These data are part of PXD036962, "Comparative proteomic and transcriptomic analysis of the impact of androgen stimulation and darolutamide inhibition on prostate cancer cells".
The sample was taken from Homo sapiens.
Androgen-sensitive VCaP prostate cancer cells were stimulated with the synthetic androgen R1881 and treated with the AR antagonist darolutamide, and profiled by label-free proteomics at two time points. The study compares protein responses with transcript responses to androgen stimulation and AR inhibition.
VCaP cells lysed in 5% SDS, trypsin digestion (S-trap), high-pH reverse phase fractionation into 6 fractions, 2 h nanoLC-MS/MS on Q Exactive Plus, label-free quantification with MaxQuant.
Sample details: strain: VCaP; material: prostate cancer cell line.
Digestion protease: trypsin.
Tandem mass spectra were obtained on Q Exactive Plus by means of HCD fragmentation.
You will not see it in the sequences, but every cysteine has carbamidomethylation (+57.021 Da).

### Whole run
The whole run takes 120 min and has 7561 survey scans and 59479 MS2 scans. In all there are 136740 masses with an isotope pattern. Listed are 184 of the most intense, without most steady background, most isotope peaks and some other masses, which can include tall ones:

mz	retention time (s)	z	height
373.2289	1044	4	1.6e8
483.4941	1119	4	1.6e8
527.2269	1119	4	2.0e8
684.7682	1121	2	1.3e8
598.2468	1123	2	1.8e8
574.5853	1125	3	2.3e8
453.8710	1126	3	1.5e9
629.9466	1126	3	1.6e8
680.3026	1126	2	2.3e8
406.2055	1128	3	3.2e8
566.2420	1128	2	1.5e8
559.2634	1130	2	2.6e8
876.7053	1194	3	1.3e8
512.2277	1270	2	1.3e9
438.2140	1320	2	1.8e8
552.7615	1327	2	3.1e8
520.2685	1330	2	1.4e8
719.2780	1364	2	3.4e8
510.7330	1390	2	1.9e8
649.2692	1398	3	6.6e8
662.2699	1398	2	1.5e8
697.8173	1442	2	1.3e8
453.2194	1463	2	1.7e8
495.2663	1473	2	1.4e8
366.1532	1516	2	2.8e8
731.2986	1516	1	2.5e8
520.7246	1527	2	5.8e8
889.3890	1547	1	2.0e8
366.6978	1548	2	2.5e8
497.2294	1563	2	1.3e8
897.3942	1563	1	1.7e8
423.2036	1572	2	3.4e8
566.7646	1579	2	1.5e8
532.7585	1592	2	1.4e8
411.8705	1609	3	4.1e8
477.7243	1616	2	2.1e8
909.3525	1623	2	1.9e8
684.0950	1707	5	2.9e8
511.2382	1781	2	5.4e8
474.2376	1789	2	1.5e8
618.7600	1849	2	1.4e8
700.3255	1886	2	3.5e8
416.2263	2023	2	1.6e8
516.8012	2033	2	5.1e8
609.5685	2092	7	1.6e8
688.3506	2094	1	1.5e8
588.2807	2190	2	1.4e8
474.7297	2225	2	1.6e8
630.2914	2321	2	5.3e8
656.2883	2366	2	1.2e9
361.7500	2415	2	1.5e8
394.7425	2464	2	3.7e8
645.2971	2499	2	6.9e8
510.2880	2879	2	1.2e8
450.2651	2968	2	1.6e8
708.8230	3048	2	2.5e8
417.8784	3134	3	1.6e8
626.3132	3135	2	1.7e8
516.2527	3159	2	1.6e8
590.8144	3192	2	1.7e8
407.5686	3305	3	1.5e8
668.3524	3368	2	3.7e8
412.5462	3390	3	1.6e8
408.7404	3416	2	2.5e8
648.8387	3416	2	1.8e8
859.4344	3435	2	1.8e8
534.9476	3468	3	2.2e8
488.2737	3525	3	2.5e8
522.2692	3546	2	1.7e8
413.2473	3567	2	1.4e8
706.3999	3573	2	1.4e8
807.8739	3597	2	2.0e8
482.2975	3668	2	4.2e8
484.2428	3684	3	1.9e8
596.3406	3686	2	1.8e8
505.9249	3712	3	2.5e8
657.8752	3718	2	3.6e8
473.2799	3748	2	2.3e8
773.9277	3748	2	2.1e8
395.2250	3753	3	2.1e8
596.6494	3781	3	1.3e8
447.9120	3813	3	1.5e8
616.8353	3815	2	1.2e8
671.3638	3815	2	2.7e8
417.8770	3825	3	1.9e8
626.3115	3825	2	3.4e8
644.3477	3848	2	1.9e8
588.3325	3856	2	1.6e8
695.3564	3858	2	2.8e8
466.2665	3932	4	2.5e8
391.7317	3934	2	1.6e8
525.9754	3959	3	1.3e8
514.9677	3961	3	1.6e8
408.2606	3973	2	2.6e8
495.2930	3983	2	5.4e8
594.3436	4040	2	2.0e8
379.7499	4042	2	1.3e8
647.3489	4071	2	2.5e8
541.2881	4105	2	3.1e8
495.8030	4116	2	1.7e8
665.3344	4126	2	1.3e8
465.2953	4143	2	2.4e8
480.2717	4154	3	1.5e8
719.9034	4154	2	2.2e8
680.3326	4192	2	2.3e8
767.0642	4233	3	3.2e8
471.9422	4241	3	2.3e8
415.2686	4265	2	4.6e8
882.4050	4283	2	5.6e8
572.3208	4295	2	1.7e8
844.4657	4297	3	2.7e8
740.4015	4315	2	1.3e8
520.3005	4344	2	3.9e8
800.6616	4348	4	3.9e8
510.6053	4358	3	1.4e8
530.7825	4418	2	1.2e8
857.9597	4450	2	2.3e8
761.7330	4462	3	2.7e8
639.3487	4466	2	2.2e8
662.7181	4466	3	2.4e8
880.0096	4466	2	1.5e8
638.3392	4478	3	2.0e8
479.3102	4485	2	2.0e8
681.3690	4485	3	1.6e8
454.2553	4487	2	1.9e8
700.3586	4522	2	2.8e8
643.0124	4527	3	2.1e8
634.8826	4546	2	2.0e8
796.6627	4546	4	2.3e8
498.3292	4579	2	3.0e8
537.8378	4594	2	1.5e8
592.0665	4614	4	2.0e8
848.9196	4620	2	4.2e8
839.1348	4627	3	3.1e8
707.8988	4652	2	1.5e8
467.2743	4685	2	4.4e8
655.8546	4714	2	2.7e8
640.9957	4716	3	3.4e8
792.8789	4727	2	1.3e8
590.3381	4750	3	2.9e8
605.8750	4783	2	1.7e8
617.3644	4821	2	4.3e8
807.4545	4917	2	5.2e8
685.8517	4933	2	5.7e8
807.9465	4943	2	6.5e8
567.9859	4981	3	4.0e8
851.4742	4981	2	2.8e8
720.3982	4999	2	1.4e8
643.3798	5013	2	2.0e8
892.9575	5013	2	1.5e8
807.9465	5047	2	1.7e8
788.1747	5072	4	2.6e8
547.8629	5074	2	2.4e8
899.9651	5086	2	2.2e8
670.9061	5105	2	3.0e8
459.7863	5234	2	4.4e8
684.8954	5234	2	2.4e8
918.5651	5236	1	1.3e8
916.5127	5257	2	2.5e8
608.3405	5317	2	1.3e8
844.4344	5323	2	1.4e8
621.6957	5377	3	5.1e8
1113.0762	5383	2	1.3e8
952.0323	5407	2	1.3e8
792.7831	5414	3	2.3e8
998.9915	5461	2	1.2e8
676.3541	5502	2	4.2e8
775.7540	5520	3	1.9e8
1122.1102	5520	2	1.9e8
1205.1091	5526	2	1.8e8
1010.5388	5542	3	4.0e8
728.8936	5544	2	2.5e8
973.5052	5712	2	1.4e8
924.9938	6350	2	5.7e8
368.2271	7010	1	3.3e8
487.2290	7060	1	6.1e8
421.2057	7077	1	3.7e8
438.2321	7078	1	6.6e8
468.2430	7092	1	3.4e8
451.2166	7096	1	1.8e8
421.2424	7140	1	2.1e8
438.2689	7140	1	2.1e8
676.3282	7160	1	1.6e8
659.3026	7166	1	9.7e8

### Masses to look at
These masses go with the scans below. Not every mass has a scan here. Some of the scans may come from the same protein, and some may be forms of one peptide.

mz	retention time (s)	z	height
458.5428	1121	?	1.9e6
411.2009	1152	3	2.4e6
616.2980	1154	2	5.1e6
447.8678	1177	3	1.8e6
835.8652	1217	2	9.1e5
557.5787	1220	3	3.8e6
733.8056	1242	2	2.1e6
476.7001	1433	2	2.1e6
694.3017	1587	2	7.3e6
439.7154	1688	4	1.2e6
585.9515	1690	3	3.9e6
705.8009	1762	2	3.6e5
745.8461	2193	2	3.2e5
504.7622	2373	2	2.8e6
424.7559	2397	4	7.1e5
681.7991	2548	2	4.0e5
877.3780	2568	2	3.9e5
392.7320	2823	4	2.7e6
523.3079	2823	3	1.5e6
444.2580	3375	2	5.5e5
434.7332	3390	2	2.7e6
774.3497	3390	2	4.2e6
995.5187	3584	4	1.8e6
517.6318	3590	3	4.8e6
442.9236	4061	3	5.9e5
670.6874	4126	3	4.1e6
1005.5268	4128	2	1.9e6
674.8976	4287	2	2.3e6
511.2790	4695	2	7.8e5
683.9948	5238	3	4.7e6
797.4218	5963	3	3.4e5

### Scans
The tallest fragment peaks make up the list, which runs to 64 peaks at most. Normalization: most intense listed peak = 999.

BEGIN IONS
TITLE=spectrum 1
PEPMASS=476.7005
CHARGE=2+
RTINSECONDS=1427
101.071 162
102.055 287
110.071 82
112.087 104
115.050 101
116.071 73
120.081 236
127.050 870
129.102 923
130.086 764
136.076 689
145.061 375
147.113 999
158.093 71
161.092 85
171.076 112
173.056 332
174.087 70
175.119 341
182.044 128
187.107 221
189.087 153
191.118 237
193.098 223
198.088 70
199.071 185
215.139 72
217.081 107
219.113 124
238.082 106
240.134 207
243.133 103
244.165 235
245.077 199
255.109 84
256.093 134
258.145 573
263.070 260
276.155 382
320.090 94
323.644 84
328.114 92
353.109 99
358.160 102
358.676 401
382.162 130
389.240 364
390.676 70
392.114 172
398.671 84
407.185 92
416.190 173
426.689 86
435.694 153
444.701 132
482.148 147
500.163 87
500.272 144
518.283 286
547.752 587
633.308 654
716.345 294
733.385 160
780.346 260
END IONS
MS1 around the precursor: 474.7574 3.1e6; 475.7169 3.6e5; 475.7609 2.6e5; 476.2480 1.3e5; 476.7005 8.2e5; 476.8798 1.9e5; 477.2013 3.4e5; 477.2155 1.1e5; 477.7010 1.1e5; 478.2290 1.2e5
Peak assignments: 102.055 imm E | 129.102 y_1-H2O | 130.086 y_1-NH3 | 145.061 a_2 | 147.113 y_1 | 173.056 b_2 | 256.093 b_3-CH4SO | 258.145 y_2-H2O | 276.155 y_2 | 320.090 b_3 | 358.160 int(DEL) | 358.676 y_6-CH4SO(2+) | 382.162 y_6-NH3(2+) | 389.240 y_3 | 390.676 y_6(2+) | 392.114 int(M[Oxidation]DE) | 444.701 precursor-CH4SO(2+) | 500.163 b_5-CH4SO | 500.272 y_4-H2O | 518.283 y_4 | 633.308 y_5 | 716.345 y_6-CH4SO | 780.346 y_6
Proposed peptides:
- GDM[Oxidation]DELEK, 0.99
Source protein: Structural maintenance of chromosomes protein 1A (SMC1A, Q14683)

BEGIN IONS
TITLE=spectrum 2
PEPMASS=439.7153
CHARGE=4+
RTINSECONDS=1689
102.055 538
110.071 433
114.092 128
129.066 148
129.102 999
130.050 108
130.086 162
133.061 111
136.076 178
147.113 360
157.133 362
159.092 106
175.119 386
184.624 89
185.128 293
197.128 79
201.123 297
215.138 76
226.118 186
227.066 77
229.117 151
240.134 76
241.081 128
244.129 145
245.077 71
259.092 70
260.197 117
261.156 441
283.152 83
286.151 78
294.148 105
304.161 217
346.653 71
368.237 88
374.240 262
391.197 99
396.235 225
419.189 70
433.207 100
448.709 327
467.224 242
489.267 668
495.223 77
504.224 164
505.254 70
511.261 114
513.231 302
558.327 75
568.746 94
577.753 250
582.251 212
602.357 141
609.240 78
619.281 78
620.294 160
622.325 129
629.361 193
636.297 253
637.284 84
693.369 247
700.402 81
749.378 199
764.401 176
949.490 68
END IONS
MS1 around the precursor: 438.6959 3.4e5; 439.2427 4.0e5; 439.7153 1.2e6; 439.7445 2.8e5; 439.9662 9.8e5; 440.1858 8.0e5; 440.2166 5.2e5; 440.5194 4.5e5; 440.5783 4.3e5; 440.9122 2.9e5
Peak assignments: 102.055 imm E | 110.071 imm H | 129.102 y_1-H2O | 130.086 y_1-NH3 | 147.113 y_1 | 244.129 y_2-NH3 | 261.156 y_2 | 374.240 y_3 | 391.197 b_6(2+) | 448.709 b_7(2+) | 489.267 y_4 | 504.224 b_8-H2O(2+) | 513.231 b_8(2+) | 568.746 b_9-H2O(2+) | 577.753 b_9(2+) | 602.357 y_5
Proposed peptides:
- HKKEEEDEELDLNK, 0.99
Source protein: Wings apart-like protein homolog (WAPL, Q7Z5K2)

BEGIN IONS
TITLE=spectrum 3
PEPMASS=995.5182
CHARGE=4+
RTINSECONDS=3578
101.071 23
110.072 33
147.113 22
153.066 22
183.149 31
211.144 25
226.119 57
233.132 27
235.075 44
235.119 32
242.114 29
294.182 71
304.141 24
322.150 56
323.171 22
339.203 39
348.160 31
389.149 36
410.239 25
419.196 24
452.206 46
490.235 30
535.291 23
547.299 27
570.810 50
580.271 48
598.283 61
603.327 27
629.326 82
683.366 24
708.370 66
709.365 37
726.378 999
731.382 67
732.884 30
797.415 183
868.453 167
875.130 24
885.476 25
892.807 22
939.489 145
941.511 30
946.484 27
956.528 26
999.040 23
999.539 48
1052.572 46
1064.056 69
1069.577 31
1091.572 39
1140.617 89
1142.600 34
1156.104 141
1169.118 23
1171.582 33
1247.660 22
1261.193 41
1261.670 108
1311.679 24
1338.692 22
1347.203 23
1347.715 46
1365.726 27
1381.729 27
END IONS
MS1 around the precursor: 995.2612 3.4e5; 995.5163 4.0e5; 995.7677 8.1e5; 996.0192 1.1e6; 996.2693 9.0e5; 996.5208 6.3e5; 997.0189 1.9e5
Peak assignments: 101.071 imm Q | 110.072 imm H | 147.113 y_1 | 183.149 int(PL-CO) | 211.144 int(PL) | 226.119 int(QP) | 235.075 int(SM[Oxidation]) | 235.119 int(PH) | 304.141 b_3-H2O | 322.150 b_3 | 323.171 int(PQP) | 339.203 int(IQP) | 348.160 int(SM[Oxidation]L) | 410.239 int(PAIQ) | 419.196 int(ASM[Oxidation]L) | 490.235 b_5 | 535.291 b_10(2+) | 570.810 b_11(2+) | 580.271 int(PPQEQ) | 603.327 b_6 | 629.326 y_5 | 683.366 b_13(2+) | 708.370 y_6-H2O | 726.378 y_6 | 731.382 b_7 | 797.415 y_7 | 868.453 y_8 | 885.476 b_17(2+) | 939.489 y_9 | 941.511 b_9 | 999.040 b_19(2+) | 999.539 b_19(2+) isotope | 1052.572 y_10 | 1069.577 b_10 | 1091.572 b_21(2+) | 1140.617 b_11 | 1156.104 b_22(2+) | 1311.679 b_25(2+) | 1338.692 b_26-NH3(2+) | 1347.203 b_26(2+) | 1347.715 b_13-H2O | 1365.726 b_13 | 1381.729 b_27-H2O(2+)
Proposed peptides:
- SPHPAIQPLQAPQPAVHVQGQEPLTASM[Oxidation]LAAAPPQEQK, 0.99
Source protein: Polyadenylate-binding protein 4 (PABPC4, Q13310)

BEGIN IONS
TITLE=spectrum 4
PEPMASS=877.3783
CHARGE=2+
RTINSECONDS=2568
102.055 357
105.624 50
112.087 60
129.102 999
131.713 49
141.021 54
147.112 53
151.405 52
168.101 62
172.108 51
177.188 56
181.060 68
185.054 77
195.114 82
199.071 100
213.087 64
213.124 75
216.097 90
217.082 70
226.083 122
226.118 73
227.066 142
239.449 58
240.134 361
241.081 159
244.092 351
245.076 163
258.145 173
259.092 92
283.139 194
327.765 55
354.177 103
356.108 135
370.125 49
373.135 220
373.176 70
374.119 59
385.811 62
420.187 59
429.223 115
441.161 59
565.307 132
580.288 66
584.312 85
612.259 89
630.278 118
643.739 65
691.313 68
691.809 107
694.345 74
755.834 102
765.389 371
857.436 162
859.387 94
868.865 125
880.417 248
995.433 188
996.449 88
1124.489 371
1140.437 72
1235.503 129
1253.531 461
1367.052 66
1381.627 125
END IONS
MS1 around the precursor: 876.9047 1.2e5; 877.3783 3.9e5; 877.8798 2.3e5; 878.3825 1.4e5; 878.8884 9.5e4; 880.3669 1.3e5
Peak assignments: 102.055 imm E | 112.087 imm R-NH3 | 216.097 a_2 | 217.082 int(ED-CO) | 226.083 b_2-H2O | 227.066 b_2-NH3 | 240.134 int(EK-H2O) | 241.081 int(EE-H2O) | 244.092 b_2 | 245.076 int(ED) | 258.145 int(EK) | 259.092 int(EE) | 356.108 b_3-NH3 | 373.135 b_3 | 374.119 int(EED) | 565.307 y_4 | 612.259 b_5-H2O | 630.278 b_5 | 643.739 b_11-NH3(2+) | 691.313 y_11(2+) | 691.809 y_11(2+) isotope | 694.345 y_5 | 755.834 y_12(2+) | 765.389 y_6 | 868.865 precursor-NH3(2+) | 880.417 y_7 | 995.433 y_8 | 1124.489 y_9 | 1235.503 y_10-H2O | 1253.531 y_10 | 1381.627 y_11
Proposed peptides:
- NEEKEEDDAENYRL, 0.99
Source protein: Dimethyladenosine transferase 1, mitochondrial (TFB1M, Q8WVM0)

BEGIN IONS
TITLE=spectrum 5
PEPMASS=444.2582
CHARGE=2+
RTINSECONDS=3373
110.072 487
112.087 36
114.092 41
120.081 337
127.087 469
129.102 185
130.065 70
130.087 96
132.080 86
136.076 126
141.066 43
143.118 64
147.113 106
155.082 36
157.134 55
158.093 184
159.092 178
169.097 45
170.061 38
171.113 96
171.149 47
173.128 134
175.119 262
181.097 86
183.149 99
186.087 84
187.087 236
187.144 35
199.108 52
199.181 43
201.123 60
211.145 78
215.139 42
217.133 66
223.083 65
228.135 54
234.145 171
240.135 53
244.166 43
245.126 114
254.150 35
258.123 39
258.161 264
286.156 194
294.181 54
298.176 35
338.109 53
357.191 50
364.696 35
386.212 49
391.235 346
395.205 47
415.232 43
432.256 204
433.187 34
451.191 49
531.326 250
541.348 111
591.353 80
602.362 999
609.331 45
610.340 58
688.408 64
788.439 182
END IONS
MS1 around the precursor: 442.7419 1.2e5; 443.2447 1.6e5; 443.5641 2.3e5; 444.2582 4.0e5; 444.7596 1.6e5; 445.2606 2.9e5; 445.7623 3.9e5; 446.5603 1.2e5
Peak assignments: 112.087 imm R-NH3 | 158.093 y_1-NH3 | 159.092 imm W | 175.119 y_1 | 228.135 int(AVG) | 245.126 y_2-NH3 | 258.161 a_2 | 286.156 b_2 | 357.191 b_3 | 386.212 y_7-NH3(2+) | 415.232 y_4-NH3 | 432.256 y_4 | 531.326 y_5 | 602.362 y_6 | 788.439 y_7
Proposed peptides:
- VWAVGLSR, 0.99
Source protein: Antigen peptide transporter 1 (TAP1, Q03518)

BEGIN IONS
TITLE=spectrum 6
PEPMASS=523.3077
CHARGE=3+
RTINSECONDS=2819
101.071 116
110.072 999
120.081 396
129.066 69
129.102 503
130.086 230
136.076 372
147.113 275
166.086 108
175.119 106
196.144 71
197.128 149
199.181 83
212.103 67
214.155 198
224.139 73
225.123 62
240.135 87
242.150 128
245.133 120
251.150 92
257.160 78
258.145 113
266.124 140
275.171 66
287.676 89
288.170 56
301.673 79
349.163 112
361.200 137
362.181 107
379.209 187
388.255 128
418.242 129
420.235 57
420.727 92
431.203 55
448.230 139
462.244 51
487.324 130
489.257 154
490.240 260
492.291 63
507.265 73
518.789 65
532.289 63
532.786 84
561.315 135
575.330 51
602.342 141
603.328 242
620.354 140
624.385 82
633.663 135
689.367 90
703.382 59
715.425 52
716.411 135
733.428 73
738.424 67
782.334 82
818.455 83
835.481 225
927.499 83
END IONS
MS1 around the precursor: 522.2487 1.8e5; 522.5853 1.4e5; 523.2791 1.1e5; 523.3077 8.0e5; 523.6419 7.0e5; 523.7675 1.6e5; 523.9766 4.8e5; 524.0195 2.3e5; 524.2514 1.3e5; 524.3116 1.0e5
Peak assignments: 101.071 a_1 | 110.072 imm H | 129.102 y_1-H2O | 130.086 y_1-NH3 | 147.113 y_1 | 212.103 int(PN) | 214.155 a_2 | 224.139 b_2-H2O | 225.123 b_2-NH3 | 242.150 b_2 | 245.133 b_4-H2O(2+) | 251.150 int(LH) | 257.160 y_2-H2O | 258.145 y_2-NH3 | 266.124 int(HQ) | 275.171 y_2 | 301.673 b_5-H2O(2+) | 349.163 int(PNH) | 361.200 b_3-H2O | 362.181 b_3-NH3 | 379.209 b_3 | 388.255 y_3 | 418.242 y_7(2+) | 448.230 int(PNHV) | 462.244 int(LPNH) | 487.324 y_4 | 489.257 b_4-H2O | 490.240 b_4-NH3 | 492.291 int(LHQL) | 507.265 b_4 | 532.289 b_9-H2O(2+) | 532.786 b_9-NH3(2+) | 561.315 int(PNHVL) | 602.342 b_5-H2O | 603.328 b_5-NH3 | 620.354 b_5 | 624.385 y_5 | 715.425 b_6-H2O | 716.411 b_6-NH3 | 733.428 b_6 | 738.424 y_6 | 818.455 y_7-NH3 | 835.481 y_7 | 927.499 b_8-NH3
Proposed peptides:
- QLHQLLPNHVLQK, 0.99
Source protein: Poly(A) polymerase alpha (PAPOLA, P51003)

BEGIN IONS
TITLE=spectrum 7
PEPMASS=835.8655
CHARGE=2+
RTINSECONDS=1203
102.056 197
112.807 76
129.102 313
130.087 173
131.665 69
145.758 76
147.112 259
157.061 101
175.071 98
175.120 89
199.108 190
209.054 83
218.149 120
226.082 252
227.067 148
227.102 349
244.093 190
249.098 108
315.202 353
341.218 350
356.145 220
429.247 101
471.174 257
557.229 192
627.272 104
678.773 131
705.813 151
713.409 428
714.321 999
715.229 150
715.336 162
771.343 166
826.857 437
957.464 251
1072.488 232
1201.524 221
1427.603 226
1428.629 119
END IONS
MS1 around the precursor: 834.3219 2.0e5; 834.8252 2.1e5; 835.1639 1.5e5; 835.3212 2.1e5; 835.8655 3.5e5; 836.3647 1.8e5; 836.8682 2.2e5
Peak assignments: 102.056 a_1 | 129.102 y_1-H2O | 130.087 y_1-NH3 | 147.112 y_1 | 199.108 int(PE-CO) | 218.149 y_2 | 226.082 b_2-H2O | 227.067 b_2-NH3 | 227.102 int(PE) | 244.093 b_2 | 315.202 y_3 | 356.145 int(PEE) | 429.247 y_4 | 471.174 int(PEED) | 678.773 b_11(2+) | 705.813 y_12-NH3(2+) | 713.409 y_6 | 714.321 y_12(2+) | 771.343 y_13(2+) | 826.857 precursor-H2O(2+) | 957.464 y_8 | 1072.488 y_9 | 1201.524 y_10
Proposed peptides:
- ENPEEDEDQRNPAK, 0.99
Source protein: Sterol O-acyltransferase 1 (SOAT1, P35610)

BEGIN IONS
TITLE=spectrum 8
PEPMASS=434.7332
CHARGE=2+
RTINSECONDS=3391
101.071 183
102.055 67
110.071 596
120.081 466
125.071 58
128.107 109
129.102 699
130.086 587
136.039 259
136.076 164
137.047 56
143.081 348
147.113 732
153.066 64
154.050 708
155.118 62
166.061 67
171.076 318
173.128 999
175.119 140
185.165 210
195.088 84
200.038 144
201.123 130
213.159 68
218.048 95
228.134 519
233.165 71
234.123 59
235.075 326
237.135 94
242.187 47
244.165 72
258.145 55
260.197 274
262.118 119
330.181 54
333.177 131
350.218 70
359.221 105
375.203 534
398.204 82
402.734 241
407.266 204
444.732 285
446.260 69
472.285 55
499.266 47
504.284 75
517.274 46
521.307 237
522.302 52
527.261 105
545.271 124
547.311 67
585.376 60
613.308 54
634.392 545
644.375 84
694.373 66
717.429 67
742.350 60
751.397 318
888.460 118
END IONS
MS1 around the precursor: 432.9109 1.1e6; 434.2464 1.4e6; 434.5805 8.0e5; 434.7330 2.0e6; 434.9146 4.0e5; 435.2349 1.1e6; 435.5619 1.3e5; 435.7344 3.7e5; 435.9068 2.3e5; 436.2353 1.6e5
Peak assignments: 120.081 imm F | 129.102 y_1-H2O | 130.086 y_1-NH3 | 147.113 y_1 | 171.076 b_2-CH4SO | 235.075 b_2 | 242.187 y_2-H2O | 260.197 y_2 | 375.203 int(LNF) | 398.204 b_4-CH4SO | 402.734 precursor-CH4SO(2+) | 407.266 y_3 | 504.284 y_4-NH3 | 521.307 y_4 | 545.271 b_5-CH4SO | 634.392 y_5 | 717.429 y_6-CH4SO
Proposed peptides:
- SM[Oxidation]LNFLK, 0.99
Source protein: E3 ubiquitin-protein ligase HUWE1 (HUWE1, Q7Z6Z7)
Probably co-isolated: TVIVHGFTLGEK, 3+, precursor 434.25. Ions: 201.123 b_2 | 333.177 y_3 | 446.260 y_4 | 547.311 y_5 | 694.373 y_6 | 751.397 y_7 | 888.460 y_8

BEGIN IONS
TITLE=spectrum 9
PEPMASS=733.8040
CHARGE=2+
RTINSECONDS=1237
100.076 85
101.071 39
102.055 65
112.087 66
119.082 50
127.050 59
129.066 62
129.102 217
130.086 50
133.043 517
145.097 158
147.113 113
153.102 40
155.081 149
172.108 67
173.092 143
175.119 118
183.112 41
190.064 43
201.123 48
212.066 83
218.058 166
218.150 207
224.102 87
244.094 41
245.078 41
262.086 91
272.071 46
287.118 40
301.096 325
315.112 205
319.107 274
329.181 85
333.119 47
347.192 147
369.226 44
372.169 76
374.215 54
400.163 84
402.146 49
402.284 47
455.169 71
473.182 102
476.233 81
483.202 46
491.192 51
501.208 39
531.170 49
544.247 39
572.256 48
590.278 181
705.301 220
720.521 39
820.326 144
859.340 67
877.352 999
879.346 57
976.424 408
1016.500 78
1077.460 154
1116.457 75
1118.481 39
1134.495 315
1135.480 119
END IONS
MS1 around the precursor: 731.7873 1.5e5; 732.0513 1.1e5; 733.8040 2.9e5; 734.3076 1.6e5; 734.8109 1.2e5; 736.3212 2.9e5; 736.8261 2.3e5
Peak assignments: 102.055 imm E | 129.102 y_1-H2O | 130.086 y_1-NH3 | 133.043 imm C(cam) | 145.097 a_2 | 147.113 y_1 | 155.081 b_2-H2O | 173.092 b_2 | 190.064 int(CG-CO) | 201.123 y_2-NH3 | 218.058 int(CG) | 218.150 y_2 | 244.094 int(NE) | 262.086 int(TC) | 301.096 int(TCG-H2O) | 315.112 b_3-H2O | 319.107 int(TCG) | 329.181 y_3-H2O | 333.119 b_3 | 347.192 y_3 | 473.182 b_5-H2O | 476.233 y_4 | 491.192 b_5 | 572.256 b_6-H2O | 590.278 y_5 | 705.301 y_6 | 820.326 y_7 | 859.340 b_9-H2O | 976.424 y_9 | 1077.460 y_10 | 1134.495 y_11
Proposed peptides:
- ATCGTVGDDNEEAK, 0.99
Source protein: Coilin (COIL, P38432)

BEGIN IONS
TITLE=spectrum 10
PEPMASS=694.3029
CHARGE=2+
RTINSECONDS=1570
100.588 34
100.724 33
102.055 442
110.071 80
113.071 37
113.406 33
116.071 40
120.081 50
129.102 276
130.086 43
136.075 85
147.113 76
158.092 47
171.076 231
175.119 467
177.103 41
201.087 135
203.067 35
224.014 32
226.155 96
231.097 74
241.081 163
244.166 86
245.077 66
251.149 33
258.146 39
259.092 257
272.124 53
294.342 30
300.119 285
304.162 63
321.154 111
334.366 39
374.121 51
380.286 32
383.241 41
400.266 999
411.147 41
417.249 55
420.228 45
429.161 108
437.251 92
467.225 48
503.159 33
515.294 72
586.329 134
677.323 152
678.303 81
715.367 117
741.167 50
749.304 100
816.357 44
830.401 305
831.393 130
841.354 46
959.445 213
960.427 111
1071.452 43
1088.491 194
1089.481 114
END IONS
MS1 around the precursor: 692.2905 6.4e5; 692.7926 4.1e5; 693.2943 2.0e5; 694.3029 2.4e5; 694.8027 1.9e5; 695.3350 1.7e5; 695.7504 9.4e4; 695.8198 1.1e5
Peak assignments: 102.055 imm E | 158.092 y_1-NH3 | 171.076 b_2 | 175.119 y_1 | 201.087 int(AE) | 226.155 int(PK) | 231.097 int(EE-CO) | 241.081 int(EE-H2O) | 245.077 int(ED) | 259.092 int(EE) | 272.124 a_3 | 300.119 b_3 | 374.121 int(EED) | 383.241 y_3-NH3 | 400.266 y_3 | 411.147 b_4-H2O | 429.161 b_4 | 503.159 int(EEED) | 515.294 y_4 | 586.329 y_5 | 715.367 y_6 | 830.401 y_7 | 959.445 y_8 | 1071.452 y_9-NH3 | 1088.491 y_9
Proposed peptides:
- [Formyl]-AAEEEDEADPKR, 0.85
Source protein: Parathymosin (PTMS, P20962)

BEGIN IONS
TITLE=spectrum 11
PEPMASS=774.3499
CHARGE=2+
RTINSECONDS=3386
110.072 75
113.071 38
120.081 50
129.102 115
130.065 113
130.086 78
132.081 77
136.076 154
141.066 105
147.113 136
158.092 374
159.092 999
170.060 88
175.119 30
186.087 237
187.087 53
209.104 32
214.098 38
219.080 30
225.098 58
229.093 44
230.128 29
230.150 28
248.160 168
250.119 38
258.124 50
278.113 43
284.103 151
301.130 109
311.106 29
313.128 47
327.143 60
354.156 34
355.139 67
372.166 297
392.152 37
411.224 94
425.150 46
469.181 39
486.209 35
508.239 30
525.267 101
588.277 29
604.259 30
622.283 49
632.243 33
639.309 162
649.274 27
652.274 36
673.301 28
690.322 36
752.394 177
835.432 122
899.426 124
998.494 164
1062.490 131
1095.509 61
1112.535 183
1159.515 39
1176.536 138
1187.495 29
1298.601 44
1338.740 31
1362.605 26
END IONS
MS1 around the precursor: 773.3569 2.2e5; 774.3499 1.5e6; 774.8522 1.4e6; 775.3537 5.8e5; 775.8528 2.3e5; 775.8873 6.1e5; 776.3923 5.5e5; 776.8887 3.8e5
Peak assignments: 129.102 y_1-H2O | 130.086 y_1-NH3 | 136.076 imm Y | 147.113 y_1 | 158.092 a_2 | 159.092 imm W | 186.087 b_2 | 229.093 int(NN) | 230.128 int(AW-CO) | 230.150 y_2-H2O | 248.160 y_2 | 250.119 int(NY-CO) | 258.124 int(AW) | 278.113 int(NY) | 301.130 int(WN) | 311.106 int(YM[Oxidation]) | 354.156 b_3-H2O | 355.139 b_3-NH3 | 372.166 b_3 | 411.224 y_3 | 425.150 int(NYM[Oxidation]) | 469.181 b_4-NH3 | 486.209 b_4 | 508.239 y_4-NH3 | 525.267 y_4 | 622.283 y_5-NH3 | 632.243 b_5-NH3 | 639.309 y_5 | 649.274 b_5 | 673.301 y_10-NH3(2+) | 752.394 y_6 | 835.432 y_7-CH4SO | 899.426 y_7 | 998.494 y_8-CH4SO | 1062.490 y_8 | 1112.535 y_9-CH4SO | 1159.515 y_9-NH3 | 1176.536 y_9 | 1362.605 y_10
Proposed peptides:
- NAWNYM[Oxidation]LNNYTK, 0.99
Source protein: Methylsterol monooxygenase 1 (MSMO1, Q15800)

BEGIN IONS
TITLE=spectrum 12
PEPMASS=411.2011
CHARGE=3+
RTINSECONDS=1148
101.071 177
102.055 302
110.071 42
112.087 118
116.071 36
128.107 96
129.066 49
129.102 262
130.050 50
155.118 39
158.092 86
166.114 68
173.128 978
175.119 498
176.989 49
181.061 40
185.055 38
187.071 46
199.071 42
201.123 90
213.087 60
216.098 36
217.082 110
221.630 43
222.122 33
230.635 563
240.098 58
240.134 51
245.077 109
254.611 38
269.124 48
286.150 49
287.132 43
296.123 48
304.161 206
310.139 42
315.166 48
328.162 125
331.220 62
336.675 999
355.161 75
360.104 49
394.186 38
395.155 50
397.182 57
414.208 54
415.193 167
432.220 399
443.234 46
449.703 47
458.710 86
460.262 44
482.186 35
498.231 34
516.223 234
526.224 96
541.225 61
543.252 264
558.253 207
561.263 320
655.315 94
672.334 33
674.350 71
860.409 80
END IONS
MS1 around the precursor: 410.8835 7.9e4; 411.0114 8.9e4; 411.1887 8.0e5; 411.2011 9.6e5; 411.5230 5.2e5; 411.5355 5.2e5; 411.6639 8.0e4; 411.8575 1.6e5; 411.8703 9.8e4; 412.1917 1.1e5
Peak assignments: 101.071 imm Q | 102.055 imm E | 112.087 imm R-NH3 | 158.092 y_1-NH3 | 175.119 y_1 | 216.098 a_2 | 286.150 y_2-H2O | 287.132 y_2-NH3 | 304.161 y_2 | 315.166 int(EKG) | 355.161 b_3-NH3 | 414.208 y_3-H2O | 415.193 y_3-NH3 | 432.220 y_3 | 541.225 b_5-NH3 | 543.252 y_4-H2O | 558.253 b_5 | 561.263 y_4 | 674.350 y_5 | 860.409 y_7
Proposed peptides:
- NEKGEIEQER, 0.99
Source protein: Plasma membrane calcium-transporting ATPase 1 (ATP2B1, P20020) (or a close relative)

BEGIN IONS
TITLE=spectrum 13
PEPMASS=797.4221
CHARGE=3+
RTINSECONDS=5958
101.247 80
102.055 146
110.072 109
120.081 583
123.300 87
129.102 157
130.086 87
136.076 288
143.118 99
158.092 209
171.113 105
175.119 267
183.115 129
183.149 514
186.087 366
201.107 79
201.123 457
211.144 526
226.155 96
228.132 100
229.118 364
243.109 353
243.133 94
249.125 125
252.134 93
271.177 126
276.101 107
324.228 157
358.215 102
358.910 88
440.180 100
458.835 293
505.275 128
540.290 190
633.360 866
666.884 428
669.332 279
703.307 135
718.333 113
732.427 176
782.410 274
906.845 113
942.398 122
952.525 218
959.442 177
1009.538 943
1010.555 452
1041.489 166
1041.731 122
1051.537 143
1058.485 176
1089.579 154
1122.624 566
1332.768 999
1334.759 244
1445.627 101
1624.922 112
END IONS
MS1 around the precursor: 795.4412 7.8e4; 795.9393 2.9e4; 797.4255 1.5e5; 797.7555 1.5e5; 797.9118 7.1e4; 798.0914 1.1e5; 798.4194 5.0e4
Peak assignments: 102.055 imm E | 110.072 imm H | 143.118 int(GL-CO) | 158.092 a_2 | 171.113 int(GL) | 175.119 y_1 | 183.149 int(PL-CO) | 186.087 b_2 | 201.123 int(LD-CO) | 211.144 int(PL) | 229.118 int(LD) | 243.109 b_3 | 243.133 int(LE) | 276.101 int(M[Oxidation]Q) | 324.228 int(PLL) | 505.275 y_9(2+) | 540.290 y_4 | 666.884 y_12(2+) | 669.332 y_5 | 782.410 y_6 | 942.398 b_10-NH3 | 952.525 y_8 | 959.442 b_10 | 1009.538 y_9 | 1058.485 b_11 | 1122.624 y_10 | 1332.768 y_12
Proposed peptides:
- NAGLM[Oxidation]QEAGAVPLLGGLLEHLDR, 0.99
Source protein: E3 ubiquitin-protein ligase HERC2 (HERC2, O95714)

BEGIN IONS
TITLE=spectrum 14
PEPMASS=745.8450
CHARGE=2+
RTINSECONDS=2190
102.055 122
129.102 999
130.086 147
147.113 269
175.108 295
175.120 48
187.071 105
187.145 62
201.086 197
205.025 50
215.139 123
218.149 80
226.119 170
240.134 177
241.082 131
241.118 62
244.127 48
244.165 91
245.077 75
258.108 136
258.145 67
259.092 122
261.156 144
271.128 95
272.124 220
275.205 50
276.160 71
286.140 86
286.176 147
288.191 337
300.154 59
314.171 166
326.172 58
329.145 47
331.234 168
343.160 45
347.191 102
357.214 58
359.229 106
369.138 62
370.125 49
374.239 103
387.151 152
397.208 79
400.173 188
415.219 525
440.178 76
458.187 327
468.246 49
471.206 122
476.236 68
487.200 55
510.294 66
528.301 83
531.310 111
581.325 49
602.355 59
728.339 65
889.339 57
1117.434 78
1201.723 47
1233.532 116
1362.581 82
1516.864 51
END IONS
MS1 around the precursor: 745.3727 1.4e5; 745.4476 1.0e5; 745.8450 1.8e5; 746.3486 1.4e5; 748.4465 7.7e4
Relative to scan 2, this peptide measures about 265.16 Da lighter. Shared peaks include that scan's y_1, y_2, y_3 and y_5.
Peak assignments: 102.055 imm E | 129.102 y_1-H2O | 130.086 y_1-NH3 | 147.113 y_1 | 240.134 b_2-H2O | 241.118 b_2-NH3 | 244.127 y_2-NH3 | 258.145 b_2 | 261.156 y_2 | 357.214 y_3-NH3 | 374.239 y_3 | 602.355 y_5 | 889.339 b_7 | 1117.434 b_9 | 1233.532 y_10 | 1362.581 y_11
Proposed peptides:
- KEEEDEELDLNK, 0.99
Source protein: Wings apart-like protein homolog (WAPL, Q7Z5K2)

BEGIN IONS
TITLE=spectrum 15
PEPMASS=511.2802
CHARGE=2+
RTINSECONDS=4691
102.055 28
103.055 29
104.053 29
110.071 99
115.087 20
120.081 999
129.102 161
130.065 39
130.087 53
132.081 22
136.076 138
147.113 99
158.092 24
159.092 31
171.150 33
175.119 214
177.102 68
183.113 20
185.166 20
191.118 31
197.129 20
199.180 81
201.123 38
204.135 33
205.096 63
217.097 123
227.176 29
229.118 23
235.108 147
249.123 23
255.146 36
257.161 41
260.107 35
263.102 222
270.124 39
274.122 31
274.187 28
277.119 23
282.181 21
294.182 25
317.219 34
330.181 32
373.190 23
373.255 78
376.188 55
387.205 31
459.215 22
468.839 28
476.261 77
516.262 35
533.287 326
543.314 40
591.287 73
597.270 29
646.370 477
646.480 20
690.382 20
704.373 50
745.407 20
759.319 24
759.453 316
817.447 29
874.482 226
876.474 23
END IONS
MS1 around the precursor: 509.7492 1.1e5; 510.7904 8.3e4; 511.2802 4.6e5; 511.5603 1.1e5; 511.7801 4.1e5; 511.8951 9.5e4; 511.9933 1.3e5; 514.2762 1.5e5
Peak assignments: 120.081 imm F | 158.092 y_1-NH3 | 175.119 y_1 | 199.180 int(IL-CO) | 201.123 int(DI-CO) | 227.176 int(IL) | 229.118 int(DI) | 235.108 a_2 | 257.161 y_2-NH3 | 260.107 int(CV) | 263.102 b_2 | 274.122 int(LC) | 274.187 y_2 | 373.190 int(LCV) | 373.255 y_3 | 376.188 b_3 | 387.205 int(ILC) | 516.262 y_4-NH3 | 533.287 y_4 | 646.370 y_5 | 759.453 y_6 | 874.482 y_7
Proposed peptides:
- FDILCVVR, 0.99
Source protein: DNA replication licensing factor MCM2 (MCM2, P49736)

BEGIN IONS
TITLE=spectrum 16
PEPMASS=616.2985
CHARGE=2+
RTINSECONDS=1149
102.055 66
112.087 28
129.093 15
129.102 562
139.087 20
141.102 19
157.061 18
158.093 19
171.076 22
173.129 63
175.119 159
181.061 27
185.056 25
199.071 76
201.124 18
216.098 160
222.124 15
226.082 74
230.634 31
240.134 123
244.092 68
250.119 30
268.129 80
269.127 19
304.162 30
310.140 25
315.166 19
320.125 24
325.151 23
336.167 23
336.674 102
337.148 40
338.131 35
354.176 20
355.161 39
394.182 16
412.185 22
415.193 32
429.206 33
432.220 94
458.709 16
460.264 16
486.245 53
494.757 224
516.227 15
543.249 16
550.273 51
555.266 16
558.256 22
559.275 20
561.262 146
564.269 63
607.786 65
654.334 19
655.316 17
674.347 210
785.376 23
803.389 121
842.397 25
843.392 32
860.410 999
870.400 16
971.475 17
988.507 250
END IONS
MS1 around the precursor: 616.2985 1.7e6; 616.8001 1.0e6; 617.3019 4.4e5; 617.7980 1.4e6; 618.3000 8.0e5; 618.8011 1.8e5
The same neutral mass as scan 12, at another charge and at about the same time. Shared peaks include scan 12's b_5, y_1, y_2, y_3, y_4, y_5 and y_7.
Peak assignments: 102.055 imm E | 112.087 imm R-NH3 | 158.093 y_1-NH3 | 175.119 y_1 | 216.098 a_2 | 226.082 b_2-H2O | 244.092 b_2 | 304.162 y_2 | 315.166 int(EKG) | 354.176 b_3-H2O | 355.161 b_3-NH3 | 412.185 b_4-NH3 | 415.193 y_3-NH3 | 429.206 b_4 | 432.220 y_3 | 486.245 y_8-NH3(2+) | 494.757 y_8(2+) | 543.249 y_4-H2O | 550.273 y_9-H2O(2+) | 558.256 b_5 | 559.275 y_9(2+) | 561.262 y_4 | 607.786 precursor-NH3(2+) | 674.347 y_5 | 785.376 y_6-H2O | 803.389 y_6 | 842.397 y_7-H2O | 843.392 y_7-NH3 | 860.410 y_7 | 971.475 y_8-NH3 | 988.507 y_8
Proposed peptides:
- NEKGEIEQER, 0.99
Source protein: Plasma membrane calcium-transporting ATPase 1 (ATP2B1, P20020) (or a close relative)

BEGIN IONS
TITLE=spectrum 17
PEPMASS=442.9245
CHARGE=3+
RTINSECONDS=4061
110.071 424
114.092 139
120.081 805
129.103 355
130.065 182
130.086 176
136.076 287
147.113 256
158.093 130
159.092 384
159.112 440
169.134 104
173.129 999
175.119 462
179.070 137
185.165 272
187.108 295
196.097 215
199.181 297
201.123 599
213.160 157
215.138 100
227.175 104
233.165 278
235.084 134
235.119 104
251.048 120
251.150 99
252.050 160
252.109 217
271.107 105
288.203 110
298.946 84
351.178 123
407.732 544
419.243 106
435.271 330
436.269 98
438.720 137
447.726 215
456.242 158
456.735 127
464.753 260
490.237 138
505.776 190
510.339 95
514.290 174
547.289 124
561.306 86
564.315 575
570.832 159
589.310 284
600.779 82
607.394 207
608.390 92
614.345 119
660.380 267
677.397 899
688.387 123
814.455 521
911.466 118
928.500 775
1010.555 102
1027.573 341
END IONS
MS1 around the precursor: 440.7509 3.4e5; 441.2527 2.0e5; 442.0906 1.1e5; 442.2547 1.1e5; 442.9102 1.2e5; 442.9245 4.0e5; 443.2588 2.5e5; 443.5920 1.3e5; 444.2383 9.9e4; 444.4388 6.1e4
Peak assignments: 110.071 imm H | 120.081 imm F | 158.093 y_1-NH3 | 159.112 a_2 | 173.129 int(SI-CO) | 175.119 y_1 | 185.165 int(IV-CO) | 187.108 b_2 | 201.123 int(SI) | 213.160 int(IV) | 251.150 int(HL) | 252.109 int(NH) | 288.203 y_2 | 351.178 int(VNH) | 407.732 y_6(2+) | 435.271 y_3 | 456.242 y_7-NH3(2+) | 464.753 y_7(2+) | 505.776 y_8-NH3(2+) | 514.290 y_8(2+) | 547.289 y_4-NH3 | 564.315 y_4 | 570.832 y_9(2+) | 614.345 y_10(2+) | 677.397 y_5 | 814.455 y_6 | 911.466 y_7-NH3 | 928.500 y_7 | 1027.573 y_8
Proposed peptides:
- VSIVNHLEFLR, 0.99
Source protein: E3 ubiquitin-protein ligase HUWE1 (HUWE1, Q7Z6Z7)

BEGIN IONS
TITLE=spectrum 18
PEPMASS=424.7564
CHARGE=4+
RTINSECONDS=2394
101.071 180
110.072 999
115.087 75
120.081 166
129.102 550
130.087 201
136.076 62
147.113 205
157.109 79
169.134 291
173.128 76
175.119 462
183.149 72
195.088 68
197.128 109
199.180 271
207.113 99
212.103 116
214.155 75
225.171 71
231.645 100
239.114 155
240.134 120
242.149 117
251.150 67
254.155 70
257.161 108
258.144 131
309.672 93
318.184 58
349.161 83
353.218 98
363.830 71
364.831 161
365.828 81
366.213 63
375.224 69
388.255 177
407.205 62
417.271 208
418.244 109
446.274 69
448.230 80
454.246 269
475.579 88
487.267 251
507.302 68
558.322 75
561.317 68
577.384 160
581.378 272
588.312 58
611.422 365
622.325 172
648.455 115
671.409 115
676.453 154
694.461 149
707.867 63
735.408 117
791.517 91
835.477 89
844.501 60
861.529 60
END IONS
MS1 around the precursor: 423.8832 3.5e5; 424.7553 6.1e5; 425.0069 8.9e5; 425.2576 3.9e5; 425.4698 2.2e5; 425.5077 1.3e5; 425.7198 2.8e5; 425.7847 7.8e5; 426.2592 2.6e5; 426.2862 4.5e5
Compared with scan 6, the neutral mass is about 128.10 Da heavier. Shared peaks include scan 6's y_1, y_3, y_7 and y_7(2+). Moved by the same mass: scan 6's b_3 to 507.302 (b_4 here), b_6 to 861.529 (b_7 here).
Peak assignments: 101.071 imm Q | 110.072 imm H | 120.081 b_2-H2O(2+) | 129.102 y_1-H2O | 130.087 y_1-NH3 | 147.113 y_1 | 240.134 b_2-NH3 | 254.155 b_4(2+) | 257.161 b_2 | 258.144 y_2-NH3 | 309.672 b_5-NH3(2+) | 318.184 b_5(2+) | 349.161 int(PNH) | 353.218 b_3-NH3 | 366.213 b_6-NH3(2+) | 388.255 y_3 | 418.244 y_7(2+) | 448.230 int(PNHV) | 507.302 b_4 | 561.317 int(PNHVL) | 835.477 y_7 | 844.501 b_7-NH3 | 861.529 b_7
Proposed peptides:
- KQLHQLLPNHVLQK, 0.90
Source protein: Poly(A) polymerase alpha (PAPOLA, P51003)

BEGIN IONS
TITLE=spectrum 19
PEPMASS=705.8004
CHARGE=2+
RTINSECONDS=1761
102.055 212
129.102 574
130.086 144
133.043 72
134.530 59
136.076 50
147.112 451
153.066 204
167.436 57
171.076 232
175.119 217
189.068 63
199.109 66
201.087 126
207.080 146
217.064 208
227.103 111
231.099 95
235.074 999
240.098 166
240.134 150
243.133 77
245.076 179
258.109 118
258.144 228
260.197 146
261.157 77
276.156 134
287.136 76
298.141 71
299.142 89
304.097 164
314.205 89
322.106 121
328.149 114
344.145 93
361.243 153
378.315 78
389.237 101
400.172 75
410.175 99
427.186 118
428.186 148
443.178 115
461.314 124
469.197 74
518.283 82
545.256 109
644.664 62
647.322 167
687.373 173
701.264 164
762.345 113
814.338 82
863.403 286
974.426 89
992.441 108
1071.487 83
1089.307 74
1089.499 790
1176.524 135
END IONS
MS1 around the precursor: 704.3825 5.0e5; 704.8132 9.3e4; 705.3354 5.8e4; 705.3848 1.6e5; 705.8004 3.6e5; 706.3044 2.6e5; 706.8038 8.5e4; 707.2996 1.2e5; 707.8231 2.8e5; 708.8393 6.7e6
Peak assignments: 102.055 imm E | 129.102 y_1-H2O | 130.086 y_1-NH3 | 147.112 y_1 | 171.076 b_2-CH4SO | 199.109 int(PE-CO) | 207.080 a_2 | 217.064 b_2-H2O | 227.103 int(PE) | 231.099 int(ET) | 235.074 b_2 | 243.133 int(EI) | 245.076 int(DE) | 258.109 b_3-CH4SO | 258.144 y_2-H2O | 276.156 y_2 | 304.097 b_3-H2O | 322.106 b_3 | 328.149 int(PET) | 389.237 y_3 | 443.178 int(PETD) | 518.283 y_4 | 545.256 y_9(2+) | 647.322 y_5 | 701.264 int(PETDEE) | 762.345 y_6 | 863.403 y_7 | 974.426 y_8-H2O | 992.441 y_8 | 1071.487 y_9-H2O | 1089.499 y_9 | 1176.524 y_10
Proposed peptides:
- M[Oxidation]SSPETDEEIEK, 0.99
Source protein: BRCA1-A complex subunit Abraxas 1 (ABRAXAS1, Q6UWZ7)

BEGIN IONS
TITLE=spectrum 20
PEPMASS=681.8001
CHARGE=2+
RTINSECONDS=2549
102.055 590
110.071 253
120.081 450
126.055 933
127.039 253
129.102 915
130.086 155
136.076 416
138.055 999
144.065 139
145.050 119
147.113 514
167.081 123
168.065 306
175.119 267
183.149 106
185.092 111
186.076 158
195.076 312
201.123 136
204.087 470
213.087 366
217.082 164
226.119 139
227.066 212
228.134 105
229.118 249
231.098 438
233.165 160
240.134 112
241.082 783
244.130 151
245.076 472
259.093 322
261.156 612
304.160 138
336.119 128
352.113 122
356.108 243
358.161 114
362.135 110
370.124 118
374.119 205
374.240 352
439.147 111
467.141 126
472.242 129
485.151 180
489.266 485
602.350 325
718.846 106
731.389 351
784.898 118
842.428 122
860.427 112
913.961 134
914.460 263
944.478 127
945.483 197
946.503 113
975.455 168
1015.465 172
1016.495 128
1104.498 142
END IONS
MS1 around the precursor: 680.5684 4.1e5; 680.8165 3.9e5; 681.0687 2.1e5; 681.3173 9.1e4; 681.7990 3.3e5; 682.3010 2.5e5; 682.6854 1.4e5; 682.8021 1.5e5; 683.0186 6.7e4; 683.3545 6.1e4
Relative to scan 14, the neutral mass is about 128.09 Da lighter. Recurring here: scan 14's y_1, y_2, y_3 and y_5.
Peak assignments: 102.055 a_1 | 129.102 y_1-H2O | 130.086 y_1-NH3 | 147.113 y_1 | 231.098 a_2 | 241.082 b_2-H2O | 244.130 y_2-NH3 | 259.093 b_2 | 261.156 y_2 | 356.108 int(EED-H2O) | 358.161 int(ELD) | 370.124 b_3-H2O | 374.119 int(EED) | 374.240 y_3 | 472.242 y_4-NH3 | 485.151 b_4-H2O | 489.266 y_4 | 602.350 y_5 | 731.389 y_6 | 842.428 y_7-H2O | 860.427 y_7 | 975.455 y_8 | 1104.498 y_9
Proposed peptides:
- EEEDEELDLNK, 0.99
Source protein: Wings apart-like protein homolog (WAPL, Q7Z5K2)

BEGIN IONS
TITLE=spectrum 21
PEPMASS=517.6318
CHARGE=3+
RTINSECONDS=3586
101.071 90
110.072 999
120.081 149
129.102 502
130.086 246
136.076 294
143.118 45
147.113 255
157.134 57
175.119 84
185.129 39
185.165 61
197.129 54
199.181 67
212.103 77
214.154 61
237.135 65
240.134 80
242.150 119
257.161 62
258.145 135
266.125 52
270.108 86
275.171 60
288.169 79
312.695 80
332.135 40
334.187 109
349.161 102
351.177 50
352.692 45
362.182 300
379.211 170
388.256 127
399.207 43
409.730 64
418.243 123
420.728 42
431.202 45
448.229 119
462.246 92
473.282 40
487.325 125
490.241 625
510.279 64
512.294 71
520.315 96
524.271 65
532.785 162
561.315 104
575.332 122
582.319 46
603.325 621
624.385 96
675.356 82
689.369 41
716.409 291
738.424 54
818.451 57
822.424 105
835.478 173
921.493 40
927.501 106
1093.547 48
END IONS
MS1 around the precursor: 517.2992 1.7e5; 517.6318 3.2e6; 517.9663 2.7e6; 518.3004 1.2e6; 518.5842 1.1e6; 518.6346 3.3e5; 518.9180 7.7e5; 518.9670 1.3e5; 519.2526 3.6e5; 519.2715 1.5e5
Against scan 6, this peptide measures about 17.03 Da lighter. Shared peaks include that scan's y_1, y_2, y_3, y_4, y_5, y_6, y_7 and y_7(2+). Shifted by that mass: scan 6's b_3 to 362.182, b_4 to 490.241, b_5 to 603.325, b_6 to 716.409.
Peak assignments: 101.071 imm Q | 110.072 imm H | 129.102 y_1-H2O | 130.086 y_1-NH3 | 147.113 y_1 | 197.129 a_2 | 212.103 int(PN) | 214.154 int(QL-CO) | 237.135 int(HV) | 242.150 int(QL) | 257.161 y_2-H2O | 258.145 y_2-NH3 | 266.125 int(HQ) | 275.171 y_2 | 312.695 y_5(2+) | 334.187 a_3 | 349.161 int(PNH) | 351.177 int(NHV) | 362.182 b_3 | 379.211 int(LHQ) | 388.256 y_3 | 409.730 y_7-NH3(2+) | 418.243 y_7(2+) | 448.229 int(PNHV) | 462.246 a_4 | 487.325 y_4 | 490.241 b_4 | 524.271 b_9-NH3(2+) | 532.785 b_9(2+) | 561.315 int(PNHVL) | 575.332 a_5 | 582.319 b_10(2+) | 603.325 b_5 | 624.385 y_5 | 689.369 int(PNHVLQ) | 716.409 b_6 | 738.424 y_6 | 818.451 y_7-NH3 | 835.478 y_7 | 927.501 b_8
Proposed peptides:
- [Gln->pyro-Glu]-QLHQLLPNHVLQK, 0.99
Source protein: Poly(A) polymerase alpha (PAPOLA, P51003)

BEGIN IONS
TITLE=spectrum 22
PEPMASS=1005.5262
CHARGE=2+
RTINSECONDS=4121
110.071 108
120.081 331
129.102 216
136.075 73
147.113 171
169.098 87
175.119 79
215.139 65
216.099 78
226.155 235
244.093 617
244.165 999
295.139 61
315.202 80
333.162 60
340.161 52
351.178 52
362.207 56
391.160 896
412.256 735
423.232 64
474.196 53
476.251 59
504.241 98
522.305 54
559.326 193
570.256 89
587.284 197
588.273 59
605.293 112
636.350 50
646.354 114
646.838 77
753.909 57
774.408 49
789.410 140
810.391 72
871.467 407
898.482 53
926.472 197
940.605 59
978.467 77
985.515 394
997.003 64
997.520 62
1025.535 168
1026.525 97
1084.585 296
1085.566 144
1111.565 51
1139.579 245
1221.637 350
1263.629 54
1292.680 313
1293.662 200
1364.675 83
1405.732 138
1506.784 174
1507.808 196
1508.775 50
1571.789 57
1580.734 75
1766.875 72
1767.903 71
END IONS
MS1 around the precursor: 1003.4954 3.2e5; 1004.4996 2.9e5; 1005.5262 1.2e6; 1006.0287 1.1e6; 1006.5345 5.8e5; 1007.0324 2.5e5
Peak assignments: 110.071 imm H | 120.081 imm F | 129.102 y_1-H2O | 147.113 y_1 | 169.098 int(PA) | 215.139 int(IT) | 216.099 a_2 | 226.155 y_2-H2O | 244.093 b_2 | 244.165 y_2 | 315.202 y_3 | 340.161 int(NPQ) | 351.178 int(HVN) | 362.207 int(FIT) | 391.160 b_3 | 412.256 y_4 | 423.232 int(TLAH) | 476.251 a_4 | 504.241 b_4 | 559.326 y_5 | 587.284 b_5-H2O | 588.273 b_5-NH3 | 605.293 b_5 | 646.354 y_6 | 646.838 y_12(2+) | 753.909 y_14(2+) | 774.408 y_7 | 789.410 b_7 | 871.467 y_8 | 898.482 a_8 | 926.472 b_8 | 985.515 y_9 | 997.003 precursor-NH3(2+) | 1025.535 b_9 | 1084.585 y_10 | 1139.579 b_10 | 1221.637 y_11 | 1292.680 y_12 | 1364.675 b_12 | 1405.732 y_13 | 1506.784 y_14 | 1766.875 b_16
Proposed peptides:
- NEFITLAHVNPQSFPAPK, 0.99
Source protein: Poly(A) polymerase alpha (PAPOLA, P51003) (or a close relative)

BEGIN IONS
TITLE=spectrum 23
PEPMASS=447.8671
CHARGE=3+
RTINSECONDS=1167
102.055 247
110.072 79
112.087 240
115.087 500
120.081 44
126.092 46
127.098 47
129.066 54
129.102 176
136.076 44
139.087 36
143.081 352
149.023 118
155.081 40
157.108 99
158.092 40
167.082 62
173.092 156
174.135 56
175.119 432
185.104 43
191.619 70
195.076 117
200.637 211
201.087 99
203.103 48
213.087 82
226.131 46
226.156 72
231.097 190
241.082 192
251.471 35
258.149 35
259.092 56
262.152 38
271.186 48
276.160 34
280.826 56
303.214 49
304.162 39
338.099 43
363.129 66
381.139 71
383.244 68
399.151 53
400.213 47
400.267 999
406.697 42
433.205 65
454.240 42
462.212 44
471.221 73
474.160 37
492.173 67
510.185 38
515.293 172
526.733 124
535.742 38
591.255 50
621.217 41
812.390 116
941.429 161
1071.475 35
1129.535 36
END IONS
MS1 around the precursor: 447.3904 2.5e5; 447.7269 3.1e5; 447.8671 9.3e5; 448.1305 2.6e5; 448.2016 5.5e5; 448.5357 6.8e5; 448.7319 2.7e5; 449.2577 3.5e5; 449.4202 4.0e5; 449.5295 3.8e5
Relative to scan 10, the neutral mass is about 46.01 Da lighter. The peaks in common include scan 10's y_1, y_3 and y_4.
Peak assignments: 102.055 imm E | 112.087 imm R-NH3 | 115.087 a_2 | 143.081 b_2 | 157.108 y_1-H2O | 158.092 y_1-NH3 | 173.092 int(AE-CO) | 175.119 y_1 | 200.637 y_3(2+) | 201.087 int(AE) | 213.087 int(DP) | 226.156 int(PK) | 231.097 int(EE-CO) | 241.082 int(EE-H2O) | 258.149 y_4(2+) | 259.092 int(EE) | 303.214 y_2 | 383.244 y_3-NH3 | 400.267 y_3 | 406.697 y_7(2+) | 462.212 y_8-H2O(2+) | 471.221 y_8(2+) | 515.293 y_4 | 526.733 y_9-H2O(2+) | 535.742 y_9(2+) | 591.255 y_10-H2O(2+) | 812.390 y_7 | 941.429 y_8
Proposed peptides:
- AAEEED[Dehydrated]EADPKR, 0.70
- AAEEEDE[Dehydrated]ADPKR, 0.15
Positional isomers that this scan does not fully resolve.
Source protein: Parathymosin (PTMS, P20962)

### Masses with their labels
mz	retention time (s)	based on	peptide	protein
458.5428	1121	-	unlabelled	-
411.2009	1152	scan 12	NEKGEIEQER	ATP2B1 (or a close relative)
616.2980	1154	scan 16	NEKGEIEQER	ATP2B1 (or a close relative)
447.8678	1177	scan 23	AAEEED[Dehydrated]EADPKR (site uncertain)	PTMS
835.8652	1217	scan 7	ENPEEDEDQRNPAK	SOAT1
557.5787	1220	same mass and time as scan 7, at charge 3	ENPEEDEDQRNPAK	SOAT1
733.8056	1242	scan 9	ATCGTVGDDNEEAK	COIL
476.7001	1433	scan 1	GDM[Oxidation]DELEK	SMC1A
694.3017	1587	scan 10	[Formyl]-AAEEEDEADPKR	PTMS
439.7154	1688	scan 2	HKKEEEDEELDLNK	WAPL
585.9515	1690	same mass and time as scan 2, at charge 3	HKKEEEDEELDLNK	WAPL
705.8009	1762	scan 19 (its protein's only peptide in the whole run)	M[Oxidation]SSPETDEEIEK	ABRAXAS1 (rests on one peptide)
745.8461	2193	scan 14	KEEEDEELDLNK	WAPL
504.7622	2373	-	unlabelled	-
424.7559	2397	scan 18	KQLHQLLPNHVLQK	PAPOLA
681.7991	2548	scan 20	EEEDEELDLNK	WAPL
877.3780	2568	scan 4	NEEKEEDDAENYRL	TFB1M
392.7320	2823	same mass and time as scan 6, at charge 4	QLHQLLPNHVLQK	PAPOLA
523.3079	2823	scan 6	QLHQLLPNHVLQK	PAPOLA
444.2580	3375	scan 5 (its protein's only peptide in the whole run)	VWAVGLSR	TAP1 (rests on one peptide)
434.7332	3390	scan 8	SM[Oxidation]LNFLK	HUWE1
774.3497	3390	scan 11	NAWNYM[Oxidation]LNNYTK	MSMO1
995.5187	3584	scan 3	SPHPAIQPLQAPQPAVHVQGQEPLTASM[Oxidation]LAAAPPQEQK	PABPC4
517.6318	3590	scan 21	[Gln->pyro-Glu]-QLHQLLPNHVLQK	PAPOLA
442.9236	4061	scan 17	VSIVNHLEFLR	HUWE1
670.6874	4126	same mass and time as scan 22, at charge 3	NEFITLAHVNPQSFPAPK	PAPOLA (or a close relative)
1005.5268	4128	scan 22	NEFITLAHVNPQSFPAPK	PAPOLA (or a close relative)
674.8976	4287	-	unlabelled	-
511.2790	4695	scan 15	FDILCVVR	MCM2
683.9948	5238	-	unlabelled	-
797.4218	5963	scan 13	NAGLM[Oxidation]QEAGAVPLLGGLLEHLDR	HERC2

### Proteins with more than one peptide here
- Scans 2, 14 and 20: 3 peptides of Wings apart-like protein homolog (WAPL, Q7Z5K2). These scans cover residues 1094-1107 of its 1190 residues.
- Scans 6, 18, 21 and 22: 3 peptides of Poly(A) polymerase alpha (PAPOLA, P51003). These scans cover residues 408-425 and 491-504 of its 745 residues. 1 of the peptides could also come from a close relative.
- Scans 8 and 17: 2 peptides of E3 ubiquitin-protein ligase HUWE1 (HUWE1, Q7Z6Z7). These scans cover residues 510-516 and 2672-2682 of its 4374 residues.